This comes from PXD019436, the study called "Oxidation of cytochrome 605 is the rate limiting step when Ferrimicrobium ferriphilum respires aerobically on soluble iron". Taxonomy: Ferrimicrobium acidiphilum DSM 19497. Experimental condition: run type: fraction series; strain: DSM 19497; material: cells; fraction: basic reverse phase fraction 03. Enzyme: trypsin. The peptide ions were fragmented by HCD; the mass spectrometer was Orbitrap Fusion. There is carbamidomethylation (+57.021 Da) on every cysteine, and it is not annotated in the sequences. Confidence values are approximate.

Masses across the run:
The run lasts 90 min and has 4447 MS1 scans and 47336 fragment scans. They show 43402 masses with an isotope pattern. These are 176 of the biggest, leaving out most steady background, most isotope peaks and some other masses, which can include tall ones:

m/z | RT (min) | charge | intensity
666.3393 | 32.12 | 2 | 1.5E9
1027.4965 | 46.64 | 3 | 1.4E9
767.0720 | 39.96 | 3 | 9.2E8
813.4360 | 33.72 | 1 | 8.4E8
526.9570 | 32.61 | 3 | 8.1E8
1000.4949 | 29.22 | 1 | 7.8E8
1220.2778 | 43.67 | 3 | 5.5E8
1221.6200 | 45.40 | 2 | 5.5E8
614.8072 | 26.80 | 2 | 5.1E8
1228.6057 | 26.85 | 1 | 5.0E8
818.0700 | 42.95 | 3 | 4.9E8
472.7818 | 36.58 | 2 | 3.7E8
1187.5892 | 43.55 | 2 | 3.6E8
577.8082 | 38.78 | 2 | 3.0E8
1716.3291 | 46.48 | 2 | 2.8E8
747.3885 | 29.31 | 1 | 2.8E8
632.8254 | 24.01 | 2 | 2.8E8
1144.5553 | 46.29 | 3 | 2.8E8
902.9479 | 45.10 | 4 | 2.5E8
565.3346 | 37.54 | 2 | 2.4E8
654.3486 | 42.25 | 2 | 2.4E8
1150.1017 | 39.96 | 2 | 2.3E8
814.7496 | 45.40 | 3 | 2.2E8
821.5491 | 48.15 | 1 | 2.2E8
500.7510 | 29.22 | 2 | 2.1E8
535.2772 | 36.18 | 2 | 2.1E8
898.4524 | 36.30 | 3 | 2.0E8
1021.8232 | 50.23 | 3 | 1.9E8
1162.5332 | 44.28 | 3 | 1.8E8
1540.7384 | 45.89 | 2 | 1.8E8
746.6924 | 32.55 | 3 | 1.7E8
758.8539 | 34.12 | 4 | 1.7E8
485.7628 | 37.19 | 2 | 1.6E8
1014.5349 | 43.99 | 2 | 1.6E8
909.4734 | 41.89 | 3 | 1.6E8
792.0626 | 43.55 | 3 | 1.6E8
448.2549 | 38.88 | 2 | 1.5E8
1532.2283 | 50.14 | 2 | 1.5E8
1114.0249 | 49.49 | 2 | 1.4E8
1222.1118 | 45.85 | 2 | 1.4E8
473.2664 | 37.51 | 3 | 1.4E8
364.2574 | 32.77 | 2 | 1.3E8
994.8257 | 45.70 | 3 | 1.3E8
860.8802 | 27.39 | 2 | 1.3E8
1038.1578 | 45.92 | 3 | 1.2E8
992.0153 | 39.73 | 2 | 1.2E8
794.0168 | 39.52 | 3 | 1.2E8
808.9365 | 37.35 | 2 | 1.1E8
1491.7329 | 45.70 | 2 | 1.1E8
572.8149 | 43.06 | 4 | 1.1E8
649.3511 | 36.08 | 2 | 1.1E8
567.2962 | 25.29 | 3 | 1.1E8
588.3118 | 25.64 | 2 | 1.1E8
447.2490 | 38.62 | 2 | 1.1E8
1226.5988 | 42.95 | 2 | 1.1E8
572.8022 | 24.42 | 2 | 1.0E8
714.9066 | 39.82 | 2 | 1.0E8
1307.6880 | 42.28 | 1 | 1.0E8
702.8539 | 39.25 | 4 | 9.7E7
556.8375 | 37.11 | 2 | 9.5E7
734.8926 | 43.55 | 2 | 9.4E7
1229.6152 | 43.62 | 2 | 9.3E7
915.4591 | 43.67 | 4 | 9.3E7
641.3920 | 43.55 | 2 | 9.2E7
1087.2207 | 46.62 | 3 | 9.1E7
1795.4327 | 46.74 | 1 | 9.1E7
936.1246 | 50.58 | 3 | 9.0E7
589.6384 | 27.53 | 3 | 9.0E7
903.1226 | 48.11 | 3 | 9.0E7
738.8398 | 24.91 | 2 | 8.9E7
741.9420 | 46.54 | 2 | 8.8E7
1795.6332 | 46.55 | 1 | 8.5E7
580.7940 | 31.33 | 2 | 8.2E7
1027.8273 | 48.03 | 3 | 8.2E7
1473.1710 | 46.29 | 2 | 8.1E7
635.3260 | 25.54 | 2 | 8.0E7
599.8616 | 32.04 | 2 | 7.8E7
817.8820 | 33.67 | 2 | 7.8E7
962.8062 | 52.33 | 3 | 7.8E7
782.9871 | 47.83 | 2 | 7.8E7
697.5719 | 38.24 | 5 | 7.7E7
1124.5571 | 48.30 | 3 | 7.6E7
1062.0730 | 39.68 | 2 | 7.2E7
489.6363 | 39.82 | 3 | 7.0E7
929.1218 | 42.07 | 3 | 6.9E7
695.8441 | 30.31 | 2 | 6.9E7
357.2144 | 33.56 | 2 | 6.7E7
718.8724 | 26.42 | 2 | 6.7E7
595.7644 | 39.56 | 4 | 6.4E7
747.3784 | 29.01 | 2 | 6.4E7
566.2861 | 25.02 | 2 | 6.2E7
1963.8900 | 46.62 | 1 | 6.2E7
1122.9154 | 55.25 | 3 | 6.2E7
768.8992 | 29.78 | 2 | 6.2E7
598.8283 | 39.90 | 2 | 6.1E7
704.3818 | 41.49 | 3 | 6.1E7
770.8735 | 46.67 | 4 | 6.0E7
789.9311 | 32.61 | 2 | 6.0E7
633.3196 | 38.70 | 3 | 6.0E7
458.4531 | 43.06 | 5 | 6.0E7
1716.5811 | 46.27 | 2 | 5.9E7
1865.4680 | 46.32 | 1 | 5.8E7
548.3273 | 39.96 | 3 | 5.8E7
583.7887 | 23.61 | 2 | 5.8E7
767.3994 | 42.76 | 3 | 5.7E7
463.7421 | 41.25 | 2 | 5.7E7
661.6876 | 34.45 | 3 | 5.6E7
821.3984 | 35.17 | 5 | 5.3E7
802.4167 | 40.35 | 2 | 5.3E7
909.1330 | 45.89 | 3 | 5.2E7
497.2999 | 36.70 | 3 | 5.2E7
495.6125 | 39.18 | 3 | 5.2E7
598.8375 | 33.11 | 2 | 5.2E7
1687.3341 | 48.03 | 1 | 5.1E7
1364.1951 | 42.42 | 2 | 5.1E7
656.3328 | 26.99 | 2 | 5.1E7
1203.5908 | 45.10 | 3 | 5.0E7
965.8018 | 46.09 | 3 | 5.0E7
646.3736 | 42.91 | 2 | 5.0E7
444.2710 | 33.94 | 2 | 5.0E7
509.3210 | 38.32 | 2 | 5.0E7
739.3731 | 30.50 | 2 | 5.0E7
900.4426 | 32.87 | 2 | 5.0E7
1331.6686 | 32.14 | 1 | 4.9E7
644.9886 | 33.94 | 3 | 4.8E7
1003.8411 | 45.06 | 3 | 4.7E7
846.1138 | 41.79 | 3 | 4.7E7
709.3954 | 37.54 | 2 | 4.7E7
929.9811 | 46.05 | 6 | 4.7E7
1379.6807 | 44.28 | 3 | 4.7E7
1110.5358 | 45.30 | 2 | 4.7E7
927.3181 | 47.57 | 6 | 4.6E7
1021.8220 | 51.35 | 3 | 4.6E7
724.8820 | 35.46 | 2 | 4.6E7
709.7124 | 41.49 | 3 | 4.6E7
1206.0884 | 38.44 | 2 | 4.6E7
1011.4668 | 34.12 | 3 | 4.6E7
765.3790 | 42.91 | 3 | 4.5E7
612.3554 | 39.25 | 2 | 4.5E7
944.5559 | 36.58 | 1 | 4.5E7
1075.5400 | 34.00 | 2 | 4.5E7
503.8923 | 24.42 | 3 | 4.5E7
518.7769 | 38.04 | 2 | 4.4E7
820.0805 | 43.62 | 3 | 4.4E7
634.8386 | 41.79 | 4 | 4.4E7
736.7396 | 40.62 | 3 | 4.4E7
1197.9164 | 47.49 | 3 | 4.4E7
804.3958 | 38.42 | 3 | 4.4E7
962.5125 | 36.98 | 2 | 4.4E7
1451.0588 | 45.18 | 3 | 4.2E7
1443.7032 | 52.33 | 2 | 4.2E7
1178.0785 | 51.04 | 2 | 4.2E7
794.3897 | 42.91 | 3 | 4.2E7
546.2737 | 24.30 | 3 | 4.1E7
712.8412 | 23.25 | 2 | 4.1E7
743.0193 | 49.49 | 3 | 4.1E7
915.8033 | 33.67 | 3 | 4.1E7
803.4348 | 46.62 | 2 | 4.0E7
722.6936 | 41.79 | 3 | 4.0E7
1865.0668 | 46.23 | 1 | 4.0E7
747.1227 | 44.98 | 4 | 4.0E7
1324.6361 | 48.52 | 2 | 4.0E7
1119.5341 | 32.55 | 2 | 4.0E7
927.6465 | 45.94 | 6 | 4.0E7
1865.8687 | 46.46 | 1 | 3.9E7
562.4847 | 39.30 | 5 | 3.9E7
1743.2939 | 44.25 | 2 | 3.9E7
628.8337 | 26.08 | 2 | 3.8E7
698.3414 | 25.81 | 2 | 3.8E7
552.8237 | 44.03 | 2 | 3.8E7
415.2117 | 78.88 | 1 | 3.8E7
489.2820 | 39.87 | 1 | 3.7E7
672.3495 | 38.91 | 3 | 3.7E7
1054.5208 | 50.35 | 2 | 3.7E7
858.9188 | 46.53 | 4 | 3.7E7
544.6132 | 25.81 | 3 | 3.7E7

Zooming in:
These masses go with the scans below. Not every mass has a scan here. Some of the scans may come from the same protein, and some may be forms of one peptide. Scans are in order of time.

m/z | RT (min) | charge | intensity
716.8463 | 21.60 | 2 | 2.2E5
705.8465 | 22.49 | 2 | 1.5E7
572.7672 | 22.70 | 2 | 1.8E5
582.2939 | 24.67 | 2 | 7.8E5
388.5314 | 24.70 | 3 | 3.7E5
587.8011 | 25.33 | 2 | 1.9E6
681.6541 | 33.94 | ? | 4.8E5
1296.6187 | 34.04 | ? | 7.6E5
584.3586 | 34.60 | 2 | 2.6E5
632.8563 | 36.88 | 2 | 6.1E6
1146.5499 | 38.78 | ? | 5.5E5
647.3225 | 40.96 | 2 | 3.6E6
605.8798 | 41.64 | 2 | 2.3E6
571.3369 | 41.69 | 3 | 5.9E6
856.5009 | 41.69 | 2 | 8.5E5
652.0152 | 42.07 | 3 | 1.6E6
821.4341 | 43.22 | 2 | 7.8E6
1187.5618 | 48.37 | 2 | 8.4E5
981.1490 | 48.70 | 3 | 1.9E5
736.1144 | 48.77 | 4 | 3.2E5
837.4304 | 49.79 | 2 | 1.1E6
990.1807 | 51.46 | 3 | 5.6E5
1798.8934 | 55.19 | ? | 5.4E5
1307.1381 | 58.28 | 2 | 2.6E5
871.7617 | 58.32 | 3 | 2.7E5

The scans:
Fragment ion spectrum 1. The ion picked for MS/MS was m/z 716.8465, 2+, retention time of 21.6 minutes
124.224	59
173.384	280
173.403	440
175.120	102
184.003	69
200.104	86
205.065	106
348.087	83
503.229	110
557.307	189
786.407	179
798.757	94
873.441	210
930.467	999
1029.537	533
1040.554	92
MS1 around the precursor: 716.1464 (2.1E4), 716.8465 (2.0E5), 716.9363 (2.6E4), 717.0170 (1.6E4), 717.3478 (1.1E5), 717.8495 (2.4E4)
Peak annotations:
175.120: y1
200.104: AQ internal
205.065: b2
503.229: b5
557.307: y5
786.407: y8
873.441: y9
930.467: y10
1029.537: y11
Leading candidate: GM(+15.99)AQVGSASAPAVDR - firm, 99%
Protein: Dihydroxy-acid dehydratase (ilvD, A0A0D8FWM1)

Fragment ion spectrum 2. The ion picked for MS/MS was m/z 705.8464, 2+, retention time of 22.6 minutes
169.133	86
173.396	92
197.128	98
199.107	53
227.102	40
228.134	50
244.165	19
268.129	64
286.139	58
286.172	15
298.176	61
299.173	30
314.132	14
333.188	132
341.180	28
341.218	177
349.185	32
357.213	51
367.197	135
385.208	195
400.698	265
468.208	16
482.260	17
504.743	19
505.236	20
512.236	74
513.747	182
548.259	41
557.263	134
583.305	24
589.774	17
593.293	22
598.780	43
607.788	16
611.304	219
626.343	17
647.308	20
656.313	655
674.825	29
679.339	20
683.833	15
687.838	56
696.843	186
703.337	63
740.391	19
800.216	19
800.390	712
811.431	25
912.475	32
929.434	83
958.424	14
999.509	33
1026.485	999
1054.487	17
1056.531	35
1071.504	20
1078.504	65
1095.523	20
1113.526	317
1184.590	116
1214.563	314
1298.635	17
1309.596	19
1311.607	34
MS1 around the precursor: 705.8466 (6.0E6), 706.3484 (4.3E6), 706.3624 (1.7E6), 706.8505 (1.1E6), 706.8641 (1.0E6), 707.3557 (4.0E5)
Peak annotations:
169.133: a2
197.128: b2
199.107: PT internal
227.102: PE internal
268.129: PTS-18 internal
286.139: PTS internal
298.176: b3
314.132: SPE internal
333.188: y3
357.213: a4
367.197: b4-18
385.208: b4
400.698: y8(2+)
468.208: PPTGD internal
482.260: b5
504.743: y10-18(2+)
505.236: y5
512.236: PTSPE internal
513.747: y10(2+)
548.259: y11-18(2+)
557.263: y11(2+)
583.305: a6
593.293: b6-18
598.780: y12-18(2+)
607.788: y12(2+)
611.304: b6
647.308: y13-18(2+)
656.313: y13(2+)
696.843: prec-18(2+)
703.337: y7
800.390: y8
929.434: y9
1026.485: y10
1078.504: b11
1113.526: y11
1214.563: y12
1311.607: y13
Leading candidate: VPTSPEPPTGDTGR - firm, 99%
Protein: Uncharacterized protein (FEAC_26810, A0A0D8FRK3)

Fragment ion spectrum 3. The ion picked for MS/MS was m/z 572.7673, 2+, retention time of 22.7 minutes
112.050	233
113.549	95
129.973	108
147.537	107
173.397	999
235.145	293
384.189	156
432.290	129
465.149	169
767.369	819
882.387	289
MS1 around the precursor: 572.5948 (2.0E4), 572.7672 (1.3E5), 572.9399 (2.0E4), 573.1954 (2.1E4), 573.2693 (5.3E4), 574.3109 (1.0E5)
Peak annotations:
235.145: a2
384.189: y7(2+)
767.369: y7
882.387: y8
Leading candidate: VYDPPRPDGE - tentative, 60% / something unlisted - tentative, 40%
Protein: Dihydroxy-acid dehydratase (ilvD, A0A0D8FWM1), if the peptide is right

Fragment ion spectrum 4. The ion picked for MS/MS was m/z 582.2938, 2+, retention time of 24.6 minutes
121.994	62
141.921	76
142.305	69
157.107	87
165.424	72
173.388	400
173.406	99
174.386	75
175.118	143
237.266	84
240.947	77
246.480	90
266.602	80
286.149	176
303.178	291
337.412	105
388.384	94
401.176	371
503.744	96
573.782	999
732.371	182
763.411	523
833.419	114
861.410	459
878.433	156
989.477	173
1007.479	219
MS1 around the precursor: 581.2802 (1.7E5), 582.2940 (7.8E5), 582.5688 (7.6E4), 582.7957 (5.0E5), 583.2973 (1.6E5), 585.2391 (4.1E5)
Peak annotations:
157.107: y1-18
175.118: y1
286.149: b2
303.178: y3
401.176: b3
573.782: prec-17(2+)
732.371: b6
763.411: y7
833.419: a7
861.410: b7
878.433: y8
989.477: b9
1007.479: y9
Leading candidate: REDIAFEAGR - firm, 99%
Protein: Dihydroxy-acid dehydratase (ilvD, A0A0D8FWM1)

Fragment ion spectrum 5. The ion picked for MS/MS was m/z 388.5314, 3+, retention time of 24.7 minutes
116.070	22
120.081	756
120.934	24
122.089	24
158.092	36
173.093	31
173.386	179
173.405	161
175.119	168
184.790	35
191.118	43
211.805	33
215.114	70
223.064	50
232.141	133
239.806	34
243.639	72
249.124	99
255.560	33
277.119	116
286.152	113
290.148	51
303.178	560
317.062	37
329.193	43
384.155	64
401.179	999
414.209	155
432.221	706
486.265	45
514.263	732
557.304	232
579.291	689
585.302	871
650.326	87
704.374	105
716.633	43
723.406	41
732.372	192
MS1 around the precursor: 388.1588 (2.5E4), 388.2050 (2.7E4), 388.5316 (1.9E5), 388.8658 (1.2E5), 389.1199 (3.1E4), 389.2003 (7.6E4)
The same neutral mass as scan 4, in a different charge state and at about the same time. The peaks in common include that scan's b2, b3, b6, y1 and y3.
Peak annotations:
120.081: imm F
158.092: y1-17
175.119: y1
215.114: y2-17
232.141: y2
249.124: b4-17(2+)
277.119: FE internal
286.152: b2
290.148: y5(2+)
303.178: y3
384.155: b3-17
401.179: b3
414.209: y4-18
432.221: y4
486.265: a4
514.263: b4
557.304: a5
579.291: y5
585.302: b5
650.326: y6
704.374: a6
732.372: b6
Leading candidate: REDIAFEAGR - firm, 99%
Protein: Dihydroxy-acid dehydratase (ilvD, A0A0D8FWM1)

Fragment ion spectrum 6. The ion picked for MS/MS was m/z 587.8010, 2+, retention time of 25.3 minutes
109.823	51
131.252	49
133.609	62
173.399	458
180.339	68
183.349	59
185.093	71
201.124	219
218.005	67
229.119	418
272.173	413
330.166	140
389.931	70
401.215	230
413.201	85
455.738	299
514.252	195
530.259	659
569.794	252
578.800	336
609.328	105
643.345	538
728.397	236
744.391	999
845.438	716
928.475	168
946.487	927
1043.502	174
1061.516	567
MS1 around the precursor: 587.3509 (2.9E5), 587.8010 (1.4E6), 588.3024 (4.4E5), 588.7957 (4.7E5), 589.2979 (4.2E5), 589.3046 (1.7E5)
Peak annotations:
201.124: a2
229.119: b2
272.173: y2
330.166: b3
401.215: y3
413.201: b4-18
514.252: b5-18
530.259: y4
578.800: prec-18(2+)
643.345: y5
744.391: y6
845.438: y7
928.475: y8-18
946.487: y8
1043.502: y9-18
1061.516: y9
Leading candidate: IDTTTIEEPR - firm, 99%
Protein: DoxX (FEAC_16260, A0A0D8FUB3)

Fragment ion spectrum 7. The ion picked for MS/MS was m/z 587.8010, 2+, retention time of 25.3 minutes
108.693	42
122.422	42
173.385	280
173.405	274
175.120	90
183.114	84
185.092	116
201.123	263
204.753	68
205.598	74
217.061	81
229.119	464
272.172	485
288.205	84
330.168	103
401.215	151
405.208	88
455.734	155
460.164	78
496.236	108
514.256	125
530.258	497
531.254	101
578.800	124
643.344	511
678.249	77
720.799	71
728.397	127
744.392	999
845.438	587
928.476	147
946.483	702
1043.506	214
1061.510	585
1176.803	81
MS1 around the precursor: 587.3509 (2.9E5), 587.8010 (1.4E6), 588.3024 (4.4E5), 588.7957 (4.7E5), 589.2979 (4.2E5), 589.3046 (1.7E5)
The same precursor as scan 6 and at about the same time. The peaks in common include that scan's y2, y3, y4, y5, y6, y7, y8 and y9.
Peak annotations:
175.120: y1
201.123: a2
229.119: b2
272.172: y2
330.168: b3
401.215: y3
514.256: b5-18
530.258: y4
531.254: y9(2+)
578.800: prec-18(2+)
643.344: y5
744.392: y6
845.438: y7
928.476: y8-18
946.483: y8
1043.506: y9-18
1061.510: y9
Leading candidate: IDTTTIEEPR - firm, 99%
Protein: DoxX (FEAC_16260, A0A0D8FUB3)

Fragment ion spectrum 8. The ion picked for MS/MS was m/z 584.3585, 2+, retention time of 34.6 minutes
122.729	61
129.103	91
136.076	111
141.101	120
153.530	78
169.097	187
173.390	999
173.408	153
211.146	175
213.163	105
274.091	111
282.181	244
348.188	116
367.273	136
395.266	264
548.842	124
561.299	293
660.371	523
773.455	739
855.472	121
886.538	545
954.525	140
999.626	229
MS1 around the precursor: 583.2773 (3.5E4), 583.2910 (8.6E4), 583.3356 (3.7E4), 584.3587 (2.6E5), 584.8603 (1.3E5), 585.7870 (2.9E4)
Peak annotations:
129.103: y1-18
141.101: a2
169.097: b2
211.146: PL internal
282.181: b3
348.188: y4
367.273: a4
395.266: b4
548.842: y12(2+)
561.299: y7
660.371: y8
773.455: y9
886.538: y10
999.626: y11
Leading candidate: APLLIVAAAGSGK - firm, 99%
Protein: DNA 3'-5' helicase (uvrD2, A0A0D8FR84)

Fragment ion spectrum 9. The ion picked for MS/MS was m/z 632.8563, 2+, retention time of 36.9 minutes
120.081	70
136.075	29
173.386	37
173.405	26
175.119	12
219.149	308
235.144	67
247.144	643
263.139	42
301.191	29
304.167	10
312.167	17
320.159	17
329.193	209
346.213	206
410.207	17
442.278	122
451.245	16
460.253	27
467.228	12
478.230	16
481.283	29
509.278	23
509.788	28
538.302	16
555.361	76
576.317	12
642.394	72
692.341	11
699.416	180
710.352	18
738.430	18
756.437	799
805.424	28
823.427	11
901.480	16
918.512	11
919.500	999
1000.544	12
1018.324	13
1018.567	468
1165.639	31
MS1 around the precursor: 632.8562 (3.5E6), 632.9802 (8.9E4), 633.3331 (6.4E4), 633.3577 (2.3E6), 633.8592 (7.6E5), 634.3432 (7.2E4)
Peak annotations:
120.081: imm F
136.075: imm Y
175.119: y1
219.149: a2
235.144: VY-28 internal
247.144: b2
263.139: VY internal
312.167: y3-17
320.159: VYG internal
329.193: y3
346.213: b3
410.207: FVY internal
442.278: y4
451.245: y9-18(2+)
460.253: y9(2+)
467.228: FVYG internal
481.283: a4
509.278: b4
509.788: y10(2+)
555.361: y5
642.394: y6
692.341: b7-18
699.416: y7
710.352: b7
738.430: y8-18
756.437: y8
805.424: b8-18
918.512: b9-18
919.500: y9
1018.567: y10
1165.639: y11
Leading candidate: VFVYGGSILPGR - firm, 99%
Protein: Dihydroxy-acid dehydratase (ilvD, A0A0D8FWM1)

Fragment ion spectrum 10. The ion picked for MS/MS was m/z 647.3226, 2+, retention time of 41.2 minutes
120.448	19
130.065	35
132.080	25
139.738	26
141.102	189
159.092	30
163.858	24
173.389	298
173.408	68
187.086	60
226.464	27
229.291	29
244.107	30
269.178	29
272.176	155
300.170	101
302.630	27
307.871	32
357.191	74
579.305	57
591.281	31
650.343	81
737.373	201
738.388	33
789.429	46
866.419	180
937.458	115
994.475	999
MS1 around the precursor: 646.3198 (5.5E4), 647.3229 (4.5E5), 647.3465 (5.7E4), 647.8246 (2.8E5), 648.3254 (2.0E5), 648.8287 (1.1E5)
Peak annotations:
159.092: imm W
244.107: WG internal
272.176: a2
300.170: b2
357.191: b3
579.305: y4
650.343: y5
737.373: y6
866.419: y7
937.458: y8
994.475: y9
Leading candidate: LWGAESAAFWR - firm, 99%
Protein: DoxX (FEAC_16260, A0A0D8FUB3)

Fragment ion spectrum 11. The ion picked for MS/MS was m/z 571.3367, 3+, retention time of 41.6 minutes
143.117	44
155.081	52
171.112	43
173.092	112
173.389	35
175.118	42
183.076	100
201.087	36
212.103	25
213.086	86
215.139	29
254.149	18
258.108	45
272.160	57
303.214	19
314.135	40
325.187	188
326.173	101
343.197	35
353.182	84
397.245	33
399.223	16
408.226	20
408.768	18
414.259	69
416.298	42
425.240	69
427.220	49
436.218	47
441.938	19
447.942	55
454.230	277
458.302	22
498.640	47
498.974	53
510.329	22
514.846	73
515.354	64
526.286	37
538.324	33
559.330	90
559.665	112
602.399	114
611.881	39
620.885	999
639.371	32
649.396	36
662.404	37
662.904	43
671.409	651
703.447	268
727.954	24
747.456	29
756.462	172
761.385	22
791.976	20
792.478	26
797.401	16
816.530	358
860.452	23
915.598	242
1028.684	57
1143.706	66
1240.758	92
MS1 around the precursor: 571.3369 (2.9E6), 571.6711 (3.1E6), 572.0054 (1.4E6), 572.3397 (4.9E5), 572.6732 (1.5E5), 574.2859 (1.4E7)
Peak annotations:
143.117: GL-28 internal
171.112: GL internal
173.092: a2
175.118: y1
183.076: b2-18
201.087: b2
213.086: PD internal
215.139: LT internal
254.149: GLT-18 internal
258.108: b3
272.160: GLT internal
303.214: y2
314.135: TPD internal
326.173: PDI internal
343.197: AGLT internal
353.182: b4-18
408.768: y7(2+)
416.298: y3
425.240: PDIV internal
427.220: LTPD internal
454.230: b5-18
458.302: y8(2+)
514.846: y9(2+)
538.324: PDIVL internal
602.399: y5
611.881: y11-18(2+)
620.885: y11(2+)
639.371: PDIVLT internal
662.404: y12-18(2+)
662.904: y12-18(2+) M+1
671.409: y12(2+)
703.447: y6
727.954: y13(2+)
747.456: y14-18(2+)
756.462: y14(2+)
791.976: y15(2+)
792.478: y15(2+) M+1
797.401: b8
816.530: y7
915.598: y8
1028.684: y9
1143.706: y10
1240.758: y11
Leading candidate: EAGLTPDIVLTSVLKR - firm, 99%
Protein: 2,3-bisphosphoglycerate-dependent phosphoglycerate mutase (gpmA, A0A0D8FVC7)

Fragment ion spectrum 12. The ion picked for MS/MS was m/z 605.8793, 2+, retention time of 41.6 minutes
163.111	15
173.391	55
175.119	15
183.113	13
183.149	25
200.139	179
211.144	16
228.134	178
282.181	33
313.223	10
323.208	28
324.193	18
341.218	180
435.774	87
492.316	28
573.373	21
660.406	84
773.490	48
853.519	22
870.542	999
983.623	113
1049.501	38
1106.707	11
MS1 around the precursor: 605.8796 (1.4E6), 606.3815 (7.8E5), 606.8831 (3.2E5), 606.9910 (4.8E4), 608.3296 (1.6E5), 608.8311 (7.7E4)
Peak annotations:
175.119: y1
183.149: LP-28 internal
200.139: a2
211.144: LP internal
228.134: b2
313.223: a3
323.208: b3-18
324.193: b3-17
341.218: b3
435.774: y8(2+)
492.316: y9(2+)
573.373: y5
660.406: y6
773.490: y7
853.519: y8-17
870.542: y8
983.623: y9
Leading candidate: NLLPLSSIVVR - firm, 99%
Protein: 6-carboxy-5,6,7,8-tetrahydropterin synthase (queD, A0A0D8FT82)

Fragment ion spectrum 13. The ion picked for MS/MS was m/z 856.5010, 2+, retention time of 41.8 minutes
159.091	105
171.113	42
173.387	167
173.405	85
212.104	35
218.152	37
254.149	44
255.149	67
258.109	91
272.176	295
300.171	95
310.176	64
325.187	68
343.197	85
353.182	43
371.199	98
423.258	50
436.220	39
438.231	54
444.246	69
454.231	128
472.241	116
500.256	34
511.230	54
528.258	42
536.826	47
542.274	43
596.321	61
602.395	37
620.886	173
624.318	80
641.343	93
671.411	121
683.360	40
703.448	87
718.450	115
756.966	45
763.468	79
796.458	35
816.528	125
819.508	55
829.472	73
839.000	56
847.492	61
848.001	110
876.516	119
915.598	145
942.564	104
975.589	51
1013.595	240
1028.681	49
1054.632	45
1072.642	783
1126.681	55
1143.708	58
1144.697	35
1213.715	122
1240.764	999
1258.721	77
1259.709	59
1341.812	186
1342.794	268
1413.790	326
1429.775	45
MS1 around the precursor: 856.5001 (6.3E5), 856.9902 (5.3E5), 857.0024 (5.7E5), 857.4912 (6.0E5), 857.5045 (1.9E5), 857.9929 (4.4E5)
Same neutral mass as scan 11, in a different charge state and at about the same time. Shared peaks include scan 11's y6, y7, y8, y9, y10, y11, y11(2+) and y12(2+).
Peak annotations:
258.109: b3
343.197: AGLT internal
353.182: b4-18
444.246: a5
454.231: b5-18
472.241: b5
602.395: y5
620.886: y11(2+)
671.411: y12(2+)
703.448: y6
816.528: y7
847.492: prec-18(2+)
915.598: y8
1028.681: y9
1126.681: y10-17
1143.708: y10
1240.764: y11
1341.812: y12
Leading candidate: EAGLTPDIVLTSVLKR - firm, 99%
Protein: 2,3-bisphosphoglycerate-dependent phosphoglycerate mutase (gpmA, A0A0D8FVC7)
Further peaks fit a co-eluting peptide: WIAESIALQQELIAK [z=2] - y2 218.152, b2 300.171, y8 942.564, y9 1013.595, y11 1213.715, y13 1413.790

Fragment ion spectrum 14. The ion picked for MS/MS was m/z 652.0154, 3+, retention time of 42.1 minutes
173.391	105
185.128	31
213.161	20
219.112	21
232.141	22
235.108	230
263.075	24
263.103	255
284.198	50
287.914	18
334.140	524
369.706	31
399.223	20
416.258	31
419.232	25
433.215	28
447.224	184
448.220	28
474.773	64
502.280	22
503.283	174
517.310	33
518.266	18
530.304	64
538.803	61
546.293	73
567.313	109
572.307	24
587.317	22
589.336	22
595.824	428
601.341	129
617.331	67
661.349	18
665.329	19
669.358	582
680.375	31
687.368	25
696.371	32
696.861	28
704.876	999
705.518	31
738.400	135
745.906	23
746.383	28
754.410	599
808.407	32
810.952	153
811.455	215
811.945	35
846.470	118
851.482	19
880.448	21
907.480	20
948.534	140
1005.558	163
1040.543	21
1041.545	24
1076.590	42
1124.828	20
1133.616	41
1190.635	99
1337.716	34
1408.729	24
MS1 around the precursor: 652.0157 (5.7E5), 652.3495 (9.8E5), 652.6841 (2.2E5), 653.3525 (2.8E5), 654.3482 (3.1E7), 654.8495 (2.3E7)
Peak annotations:
185.128: AL internal
213.161: LV internal
219.112: FA internal
232.141: y2
235.108: a2
263.103: b2
284.198: ALV internal
334.140: b3
369.706: y7(2+)
416.258: y4
419.232: a4
447.224: b4
474.773: y9(2+)
503.283: y10(2+)
530.304: y5
538.803: y11(2+)
546.293: b5
567.313: y12(2+)
589.336: a6
595.824: y13(2+)
601.341: y6
617.331: b6
669.358: y14(2+)
704.876: y15(2+)
738.400: y7
746.383: b7-18
754.410: y16(2+)
810.952: y17(2+)
811.455: y17(2+) M+1
846.470: y18(2+)
851.482: y8
948.534: y9
1005.558: y10
1076.590: y11
1133.616: y12
1190.635: y13
1337.716: y14
Leading candidate: DFALVAFGGAGPLHANALGR - firm, 99%
Protein: Acetophenone carboxylase gamma subunit (apc3, A0A0D8FV97)

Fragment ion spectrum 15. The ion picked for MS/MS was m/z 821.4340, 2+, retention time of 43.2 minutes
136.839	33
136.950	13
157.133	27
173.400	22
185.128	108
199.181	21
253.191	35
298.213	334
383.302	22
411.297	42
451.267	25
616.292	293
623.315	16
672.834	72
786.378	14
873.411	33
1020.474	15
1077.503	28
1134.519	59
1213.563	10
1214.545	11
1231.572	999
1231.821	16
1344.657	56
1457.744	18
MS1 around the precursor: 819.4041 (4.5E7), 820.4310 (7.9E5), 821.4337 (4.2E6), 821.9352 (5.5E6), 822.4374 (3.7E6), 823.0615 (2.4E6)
Peak annotations:
157.133: a2
185.128: b2
298.213: b3
383.302: a4
411.297: b4
451.267: y3
616.292: y11(2+)
623.315: y5
672.834: y12(2+)
786.378: y6
873.411: y7
1020.474: y8
1077.503: y9
1134.519: y10
1213.563: y11-18
1214.545: y11-17
1231.572: y11
1344.657: y12
1457.744: y13
Leading candidate: AIIIPGGFSYGDYLR - firm, 99%
Protein: Phosphoribosylformylglycinamidine synthase subunit PurQ (purQ, A0A0D8FYA0)

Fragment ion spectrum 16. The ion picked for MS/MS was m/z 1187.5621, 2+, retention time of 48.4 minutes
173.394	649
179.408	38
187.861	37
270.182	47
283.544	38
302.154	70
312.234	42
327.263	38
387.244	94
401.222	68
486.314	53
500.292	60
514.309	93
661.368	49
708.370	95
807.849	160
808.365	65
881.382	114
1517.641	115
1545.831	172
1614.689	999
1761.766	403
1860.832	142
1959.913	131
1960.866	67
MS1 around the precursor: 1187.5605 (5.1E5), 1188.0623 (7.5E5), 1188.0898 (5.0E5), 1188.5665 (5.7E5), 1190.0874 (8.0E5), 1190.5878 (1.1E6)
Peak annotations:
270.182: GIV internal
302.154: b3
401.222: VFPG internal
486.314: a5
514.309: b5
708.370: y6
807.849: y14(2+)
881.382: y15(2+)
1517.641: y13
1614.689: y14
1761.766: y15
1860.832: y16
1959.913: y17
Leading candidate: MIGIVVFPGSNCEFDVESAFR - good, 90%
Protein: Phosphoribosylformylglycinamidine synthase subunit PurQ (purQ, A0A0D8FYA0)

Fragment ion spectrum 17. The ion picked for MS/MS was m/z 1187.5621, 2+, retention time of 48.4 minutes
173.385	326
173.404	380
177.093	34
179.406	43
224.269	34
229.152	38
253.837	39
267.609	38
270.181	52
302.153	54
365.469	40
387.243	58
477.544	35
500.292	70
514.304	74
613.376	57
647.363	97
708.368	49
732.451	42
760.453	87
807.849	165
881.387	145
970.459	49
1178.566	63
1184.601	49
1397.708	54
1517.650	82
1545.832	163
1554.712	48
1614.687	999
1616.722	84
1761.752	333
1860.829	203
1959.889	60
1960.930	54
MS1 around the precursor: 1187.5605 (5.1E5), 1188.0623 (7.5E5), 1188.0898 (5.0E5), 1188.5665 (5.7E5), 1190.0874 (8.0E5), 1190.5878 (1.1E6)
Same precursor as scan 16 and at about the same time. Shared peaks include that scan's y6, y13, y14, y14(2+), y15, y15(2+), y16 and y17.
Peak annotations:
270.181: GIV internal
302.153: b3
514.304: b5
613.376: b6
708.368: y6
732.451: a7
760.453: b7
807.849: y14(2+)
881.387: y15(2+)
970.459: y8
1178.566: prec-18(2+)
1517.650: y13
1614.687: y14
1761.752: y15
1860.829: y16
1959.889: y17
Leading candidate: MIGIVVFPGSNCEFDVESAFR - good, 90%
Protein: Phosphoribosylformylglycinamidine synthase subunit PurQ (purQ, A0A0D8FYA0)

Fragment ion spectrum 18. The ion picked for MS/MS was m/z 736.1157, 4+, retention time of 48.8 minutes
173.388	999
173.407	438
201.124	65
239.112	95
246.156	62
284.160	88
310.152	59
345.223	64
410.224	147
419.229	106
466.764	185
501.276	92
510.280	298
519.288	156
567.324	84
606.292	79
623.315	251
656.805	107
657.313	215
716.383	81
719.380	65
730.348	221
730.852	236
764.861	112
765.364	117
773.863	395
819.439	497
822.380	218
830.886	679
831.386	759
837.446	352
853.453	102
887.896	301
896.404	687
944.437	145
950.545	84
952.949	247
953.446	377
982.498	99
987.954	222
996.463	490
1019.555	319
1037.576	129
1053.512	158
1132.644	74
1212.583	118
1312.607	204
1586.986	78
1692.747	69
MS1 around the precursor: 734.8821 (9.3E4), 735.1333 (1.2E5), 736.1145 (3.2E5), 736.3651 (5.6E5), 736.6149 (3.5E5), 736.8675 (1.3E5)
Peak annotations:
201.124: IS internal
239.112: b2
246.156: y2
310.152: b3
345.223: y3
410.224: b8-18(2+)
419.229: b8(2+)
466.764: b9-18(2+)
510.280: b10-18(2+)
519.288: b10(2+)
606.292: y10(2+)
623.315: b6
656.805: y11(2+)
716.383: y6
730.348: y12(2+)
730.852: y12(2+) M+1
764.861: y13-18(2+)
765.364: y13-18(2+) M+1
773.863: y13(2+)
819.439: b8-18
822.380: y14-17(2+)
830.886: y14(2+)
831.386: y14(2+) M+1
837.446: b8
853.453: y7
887.896: y15-17(2+)
896.404: y15(2+)
944.437: y16-17(2+)
950.545: b9
952.949: y16(2+)
953.446: y16(2+) M+1
982.498: y8
987.954: y17-17(2+)
996.463: y17(2+)
1019.555: b10-18
1037.576: b10
1132.644: b11-18
1312.607: y11
Leading candidate: THAIEALTISLMNSFTNDEHELEVAR - firm, 99%
Protein: Acetophenone carboxylase gamma subunit (apc3, A0A0D8FV97)

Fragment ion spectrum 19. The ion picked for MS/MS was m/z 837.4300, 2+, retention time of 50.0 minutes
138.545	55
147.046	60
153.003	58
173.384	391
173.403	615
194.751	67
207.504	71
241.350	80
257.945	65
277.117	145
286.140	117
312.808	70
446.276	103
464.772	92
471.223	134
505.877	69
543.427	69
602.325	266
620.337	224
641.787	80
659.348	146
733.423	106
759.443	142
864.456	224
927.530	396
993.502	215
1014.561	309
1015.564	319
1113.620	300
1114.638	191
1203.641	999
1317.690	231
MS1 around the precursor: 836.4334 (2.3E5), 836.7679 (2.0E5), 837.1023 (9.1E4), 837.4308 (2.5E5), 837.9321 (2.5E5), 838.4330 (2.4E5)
Peak annotations:
286.140: b3
446.276: y4
471.223: b5
602.325: y11(2+)
620.337: y6
659.348: y12(2+)
733.423: y7
864.456: y8
993.502: y9
1203.641: y11
1317.690: y12
Leading candidate: DLGANPIEMISSLASR - firm, 99%
Protein: Mycothiol-dependent maleylpyruvate isomerase metal-binding domain-containing protein (FEAC_10600, A0A0D8FV24)

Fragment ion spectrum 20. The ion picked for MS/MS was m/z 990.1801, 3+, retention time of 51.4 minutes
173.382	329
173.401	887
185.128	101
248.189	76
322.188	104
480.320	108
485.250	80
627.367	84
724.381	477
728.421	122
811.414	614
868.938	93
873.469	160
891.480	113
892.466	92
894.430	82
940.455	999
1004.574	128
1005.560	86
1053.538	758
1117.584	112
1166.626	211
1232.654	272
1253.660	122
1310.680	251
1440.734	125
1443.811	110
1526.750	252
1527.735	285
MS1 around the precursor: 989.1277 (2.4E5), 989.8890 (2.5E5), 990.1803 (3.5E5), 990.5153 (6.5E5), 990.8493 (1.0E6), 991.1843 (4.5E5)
Peak annotations:
185.128: b2
322.188: y2
480.320: b5-18
485.250: y3
627.367: b6
724.381: y6
728.421: b7
811.414: y7
868.938: y16(2+)
873.469: b8-18
891.480: b8
940.455: y8
1004.574: b9
1053.538: y9
1166.626: y10
1232.654: b11
1253.660: y11
1310.680: y12
1440.734: y26-17(2+)
1526.750: y14
Leading candidate: ALVTLETYLNNPISEGSLIESPAAYFR - firm, 99%
Protein: Mycothiol-dependent maleylpyruvate isomerase metal-binding domain-containing protein (FEAC_10600, A0A0D8FV24)

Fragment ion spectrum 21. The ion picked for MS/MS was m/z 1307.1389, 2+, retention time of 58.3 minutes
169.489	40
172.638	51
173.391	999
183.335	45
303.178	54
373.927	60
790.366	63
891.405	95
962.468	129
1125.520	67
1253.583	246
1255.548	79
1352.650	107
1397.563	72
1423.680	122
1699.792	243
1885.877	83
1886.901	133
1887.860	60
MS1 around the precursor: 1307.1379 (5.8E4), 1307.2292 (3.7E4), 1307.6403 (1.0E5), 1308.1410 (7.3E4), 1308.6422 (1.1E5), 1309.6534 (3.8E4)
Peak annotations:
303.178: y2
790.366: y7
891.405: y8
962.468: y9
1125.520: y10
1253.583: y12
1352.650: y13
1423.680: y14
1699.792: y16
1885.877: y18
Leading candidate: GETLDLVSVFEAVGAYATGSIDDQR - good, 90%
Protein: Dihydroxy-acid dehydratase (ilvD, A0A0D8FWM1)

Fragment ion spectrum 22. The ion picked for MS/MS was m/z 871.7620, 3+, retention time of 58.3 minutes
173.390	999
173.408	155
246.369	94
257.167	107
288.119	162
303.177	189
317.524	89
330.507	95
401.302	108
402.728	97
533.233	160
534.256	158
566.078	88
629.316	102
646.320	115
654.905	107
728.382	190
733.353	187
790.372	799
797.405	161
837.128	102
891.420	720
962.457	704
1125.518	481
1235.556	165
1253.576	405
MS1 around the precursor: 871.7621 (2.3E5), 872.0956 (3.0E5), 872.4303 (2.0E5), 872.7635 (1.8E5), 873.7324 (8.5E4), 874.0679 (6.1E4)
Same neutral mass as scan 21, in a different charge state and at about the same time. The peaks in common include that scan's y2, y7, y8, y9, y10 and y12.
Peak annotations:
288.119: b3
303.177: y2
533.233: y4
629.316: b6
646.320: y5
728.382: b7
733.353: y6
790.372: y7
797.405: b8-18
891.420: y8
962.457: y9
1125.518: y10
1235.556: y12-18
1253.576: y12
Leading candidate: GETLDLVSVFEAVGAYATGSIDDQR - firm, 99%
Protein: Dihydroxy-acid dehydratase (ilvD, A0A0D8FWM1)

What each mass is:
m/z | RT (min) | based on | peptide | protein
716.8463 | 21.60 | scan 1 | GM(+15.99)AQVGSASAPAVDR | ilvD
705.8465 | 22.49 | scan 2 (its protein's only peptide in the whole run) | VPTSPEPPTGDTGR | Uncharacterized protein (A0A0D8FRK3) (rests on one peptide)
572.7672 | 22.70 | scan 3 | VYDPPRPDGE (uncertain) | ilvD, if the peptide is right
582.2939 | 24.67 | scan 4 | REDIAFEAGR | ilvD
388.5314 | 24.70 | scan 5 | REDIAFEAGR | ilvD
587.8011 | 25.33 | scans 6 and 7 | IDTTTIEEPR | DoxX (A0A0D8FUB3)
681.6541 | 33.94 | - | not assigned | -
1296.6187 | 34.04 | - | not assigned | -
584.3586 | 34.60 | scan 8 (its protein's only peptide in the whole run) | APLLIVAAAGSGK | uvrD2 (rests on one peptide)
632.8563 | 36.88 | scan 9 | VFVYGGSILPGR | ilvD
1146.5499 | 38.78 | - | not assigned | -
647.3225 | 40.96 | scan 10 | LWGAESAAFWR | DoxX (A0A0D8FUB3)
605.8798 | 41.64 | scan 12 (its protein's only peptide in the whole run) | NLLPLSSIVVR | queD (rests on one peptide)
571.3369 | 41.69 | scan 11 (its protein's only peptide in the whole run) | EAGLTPDIVLTSVLKR | gpmA (rests on one peptide)
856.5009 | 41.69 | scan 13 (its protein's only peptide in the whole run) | EAGLTPDIVLTSVLKR | gpmA (rests on one peptide)
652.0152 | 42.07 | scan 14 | DFALVAFGGAGPLHANALGR | apc3
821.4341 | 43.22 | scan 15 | AIIIPGGFSYGDYLR | purQ
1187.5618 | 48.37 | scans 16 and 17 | MIGIVVFPGSNCEFDVESAFR | purQ
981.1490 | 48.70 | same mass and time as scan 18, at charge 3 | THAIEALTISLMNSFTNDEHELEVAR | apc3
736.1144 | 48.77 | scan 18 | THAIEALTISLMNSFTNDEHELEVAR | apc3
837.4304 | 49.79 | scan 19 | DLGANPIEMISSLASR | Mycothiol-dependent maleylpyruvate isomerase metal-binding domain-containing protein (A0A0D8FV24)
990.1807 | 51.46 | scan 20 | ALVTLETYLNNPISEGSLIESPAAYFR | Mycothiol-dependent maleylpyruvate isomerase metal-binding domain-containing protein (A0A0D8FV24)
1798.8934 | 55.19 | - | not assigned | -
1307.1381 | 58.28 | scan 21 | GETLDLVSVFEAVGAYATGSIDDQR | ilvD
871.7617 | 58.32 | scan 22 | GETLDLVSVFEAVGAYATGSIDDQR | ilvD

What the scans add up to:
- Scans 1, 4, 5, 9, 21 and 22: 4 peptides of Dihydroxy-acid dehydratase (ilvD, A0A0D8FWM1). These scans cover residues 146-157, 160-184, 216-230 and 232-241 of its 561 residues. Scan 3 may belong here too.
- Scans 6, 7 and 10: 2 peptides of DoxX (FEAC_16260, A0A0D8FUB3). These scans cover residues 20-29 and 63-73 of its 212 residues.
- Scans 14 and 18: 2 peptides of Acetophenone carboxylase gamma subunit (apc3, A0A0D8FV97). These scans cover residues 154-179 and 443-462 of its 683 residues.
- Scans 15, 16 and 17: 2 peptides of Phosphoribosylformylglycinamidine synthase subunit PurQ (purQ, A0A0D8FYA0). These scans cover residues 1-21 and 42-56 of its 226 residues.
- Scans 19 and 20: 2 peptides of Mycothiol-dependent maleylpyruvate isomerase metal-binding domain-containing protein (FEAC_10600, A0A0D8FV24). These scans cover residues 50-76 and 105-120 of its 214 residues.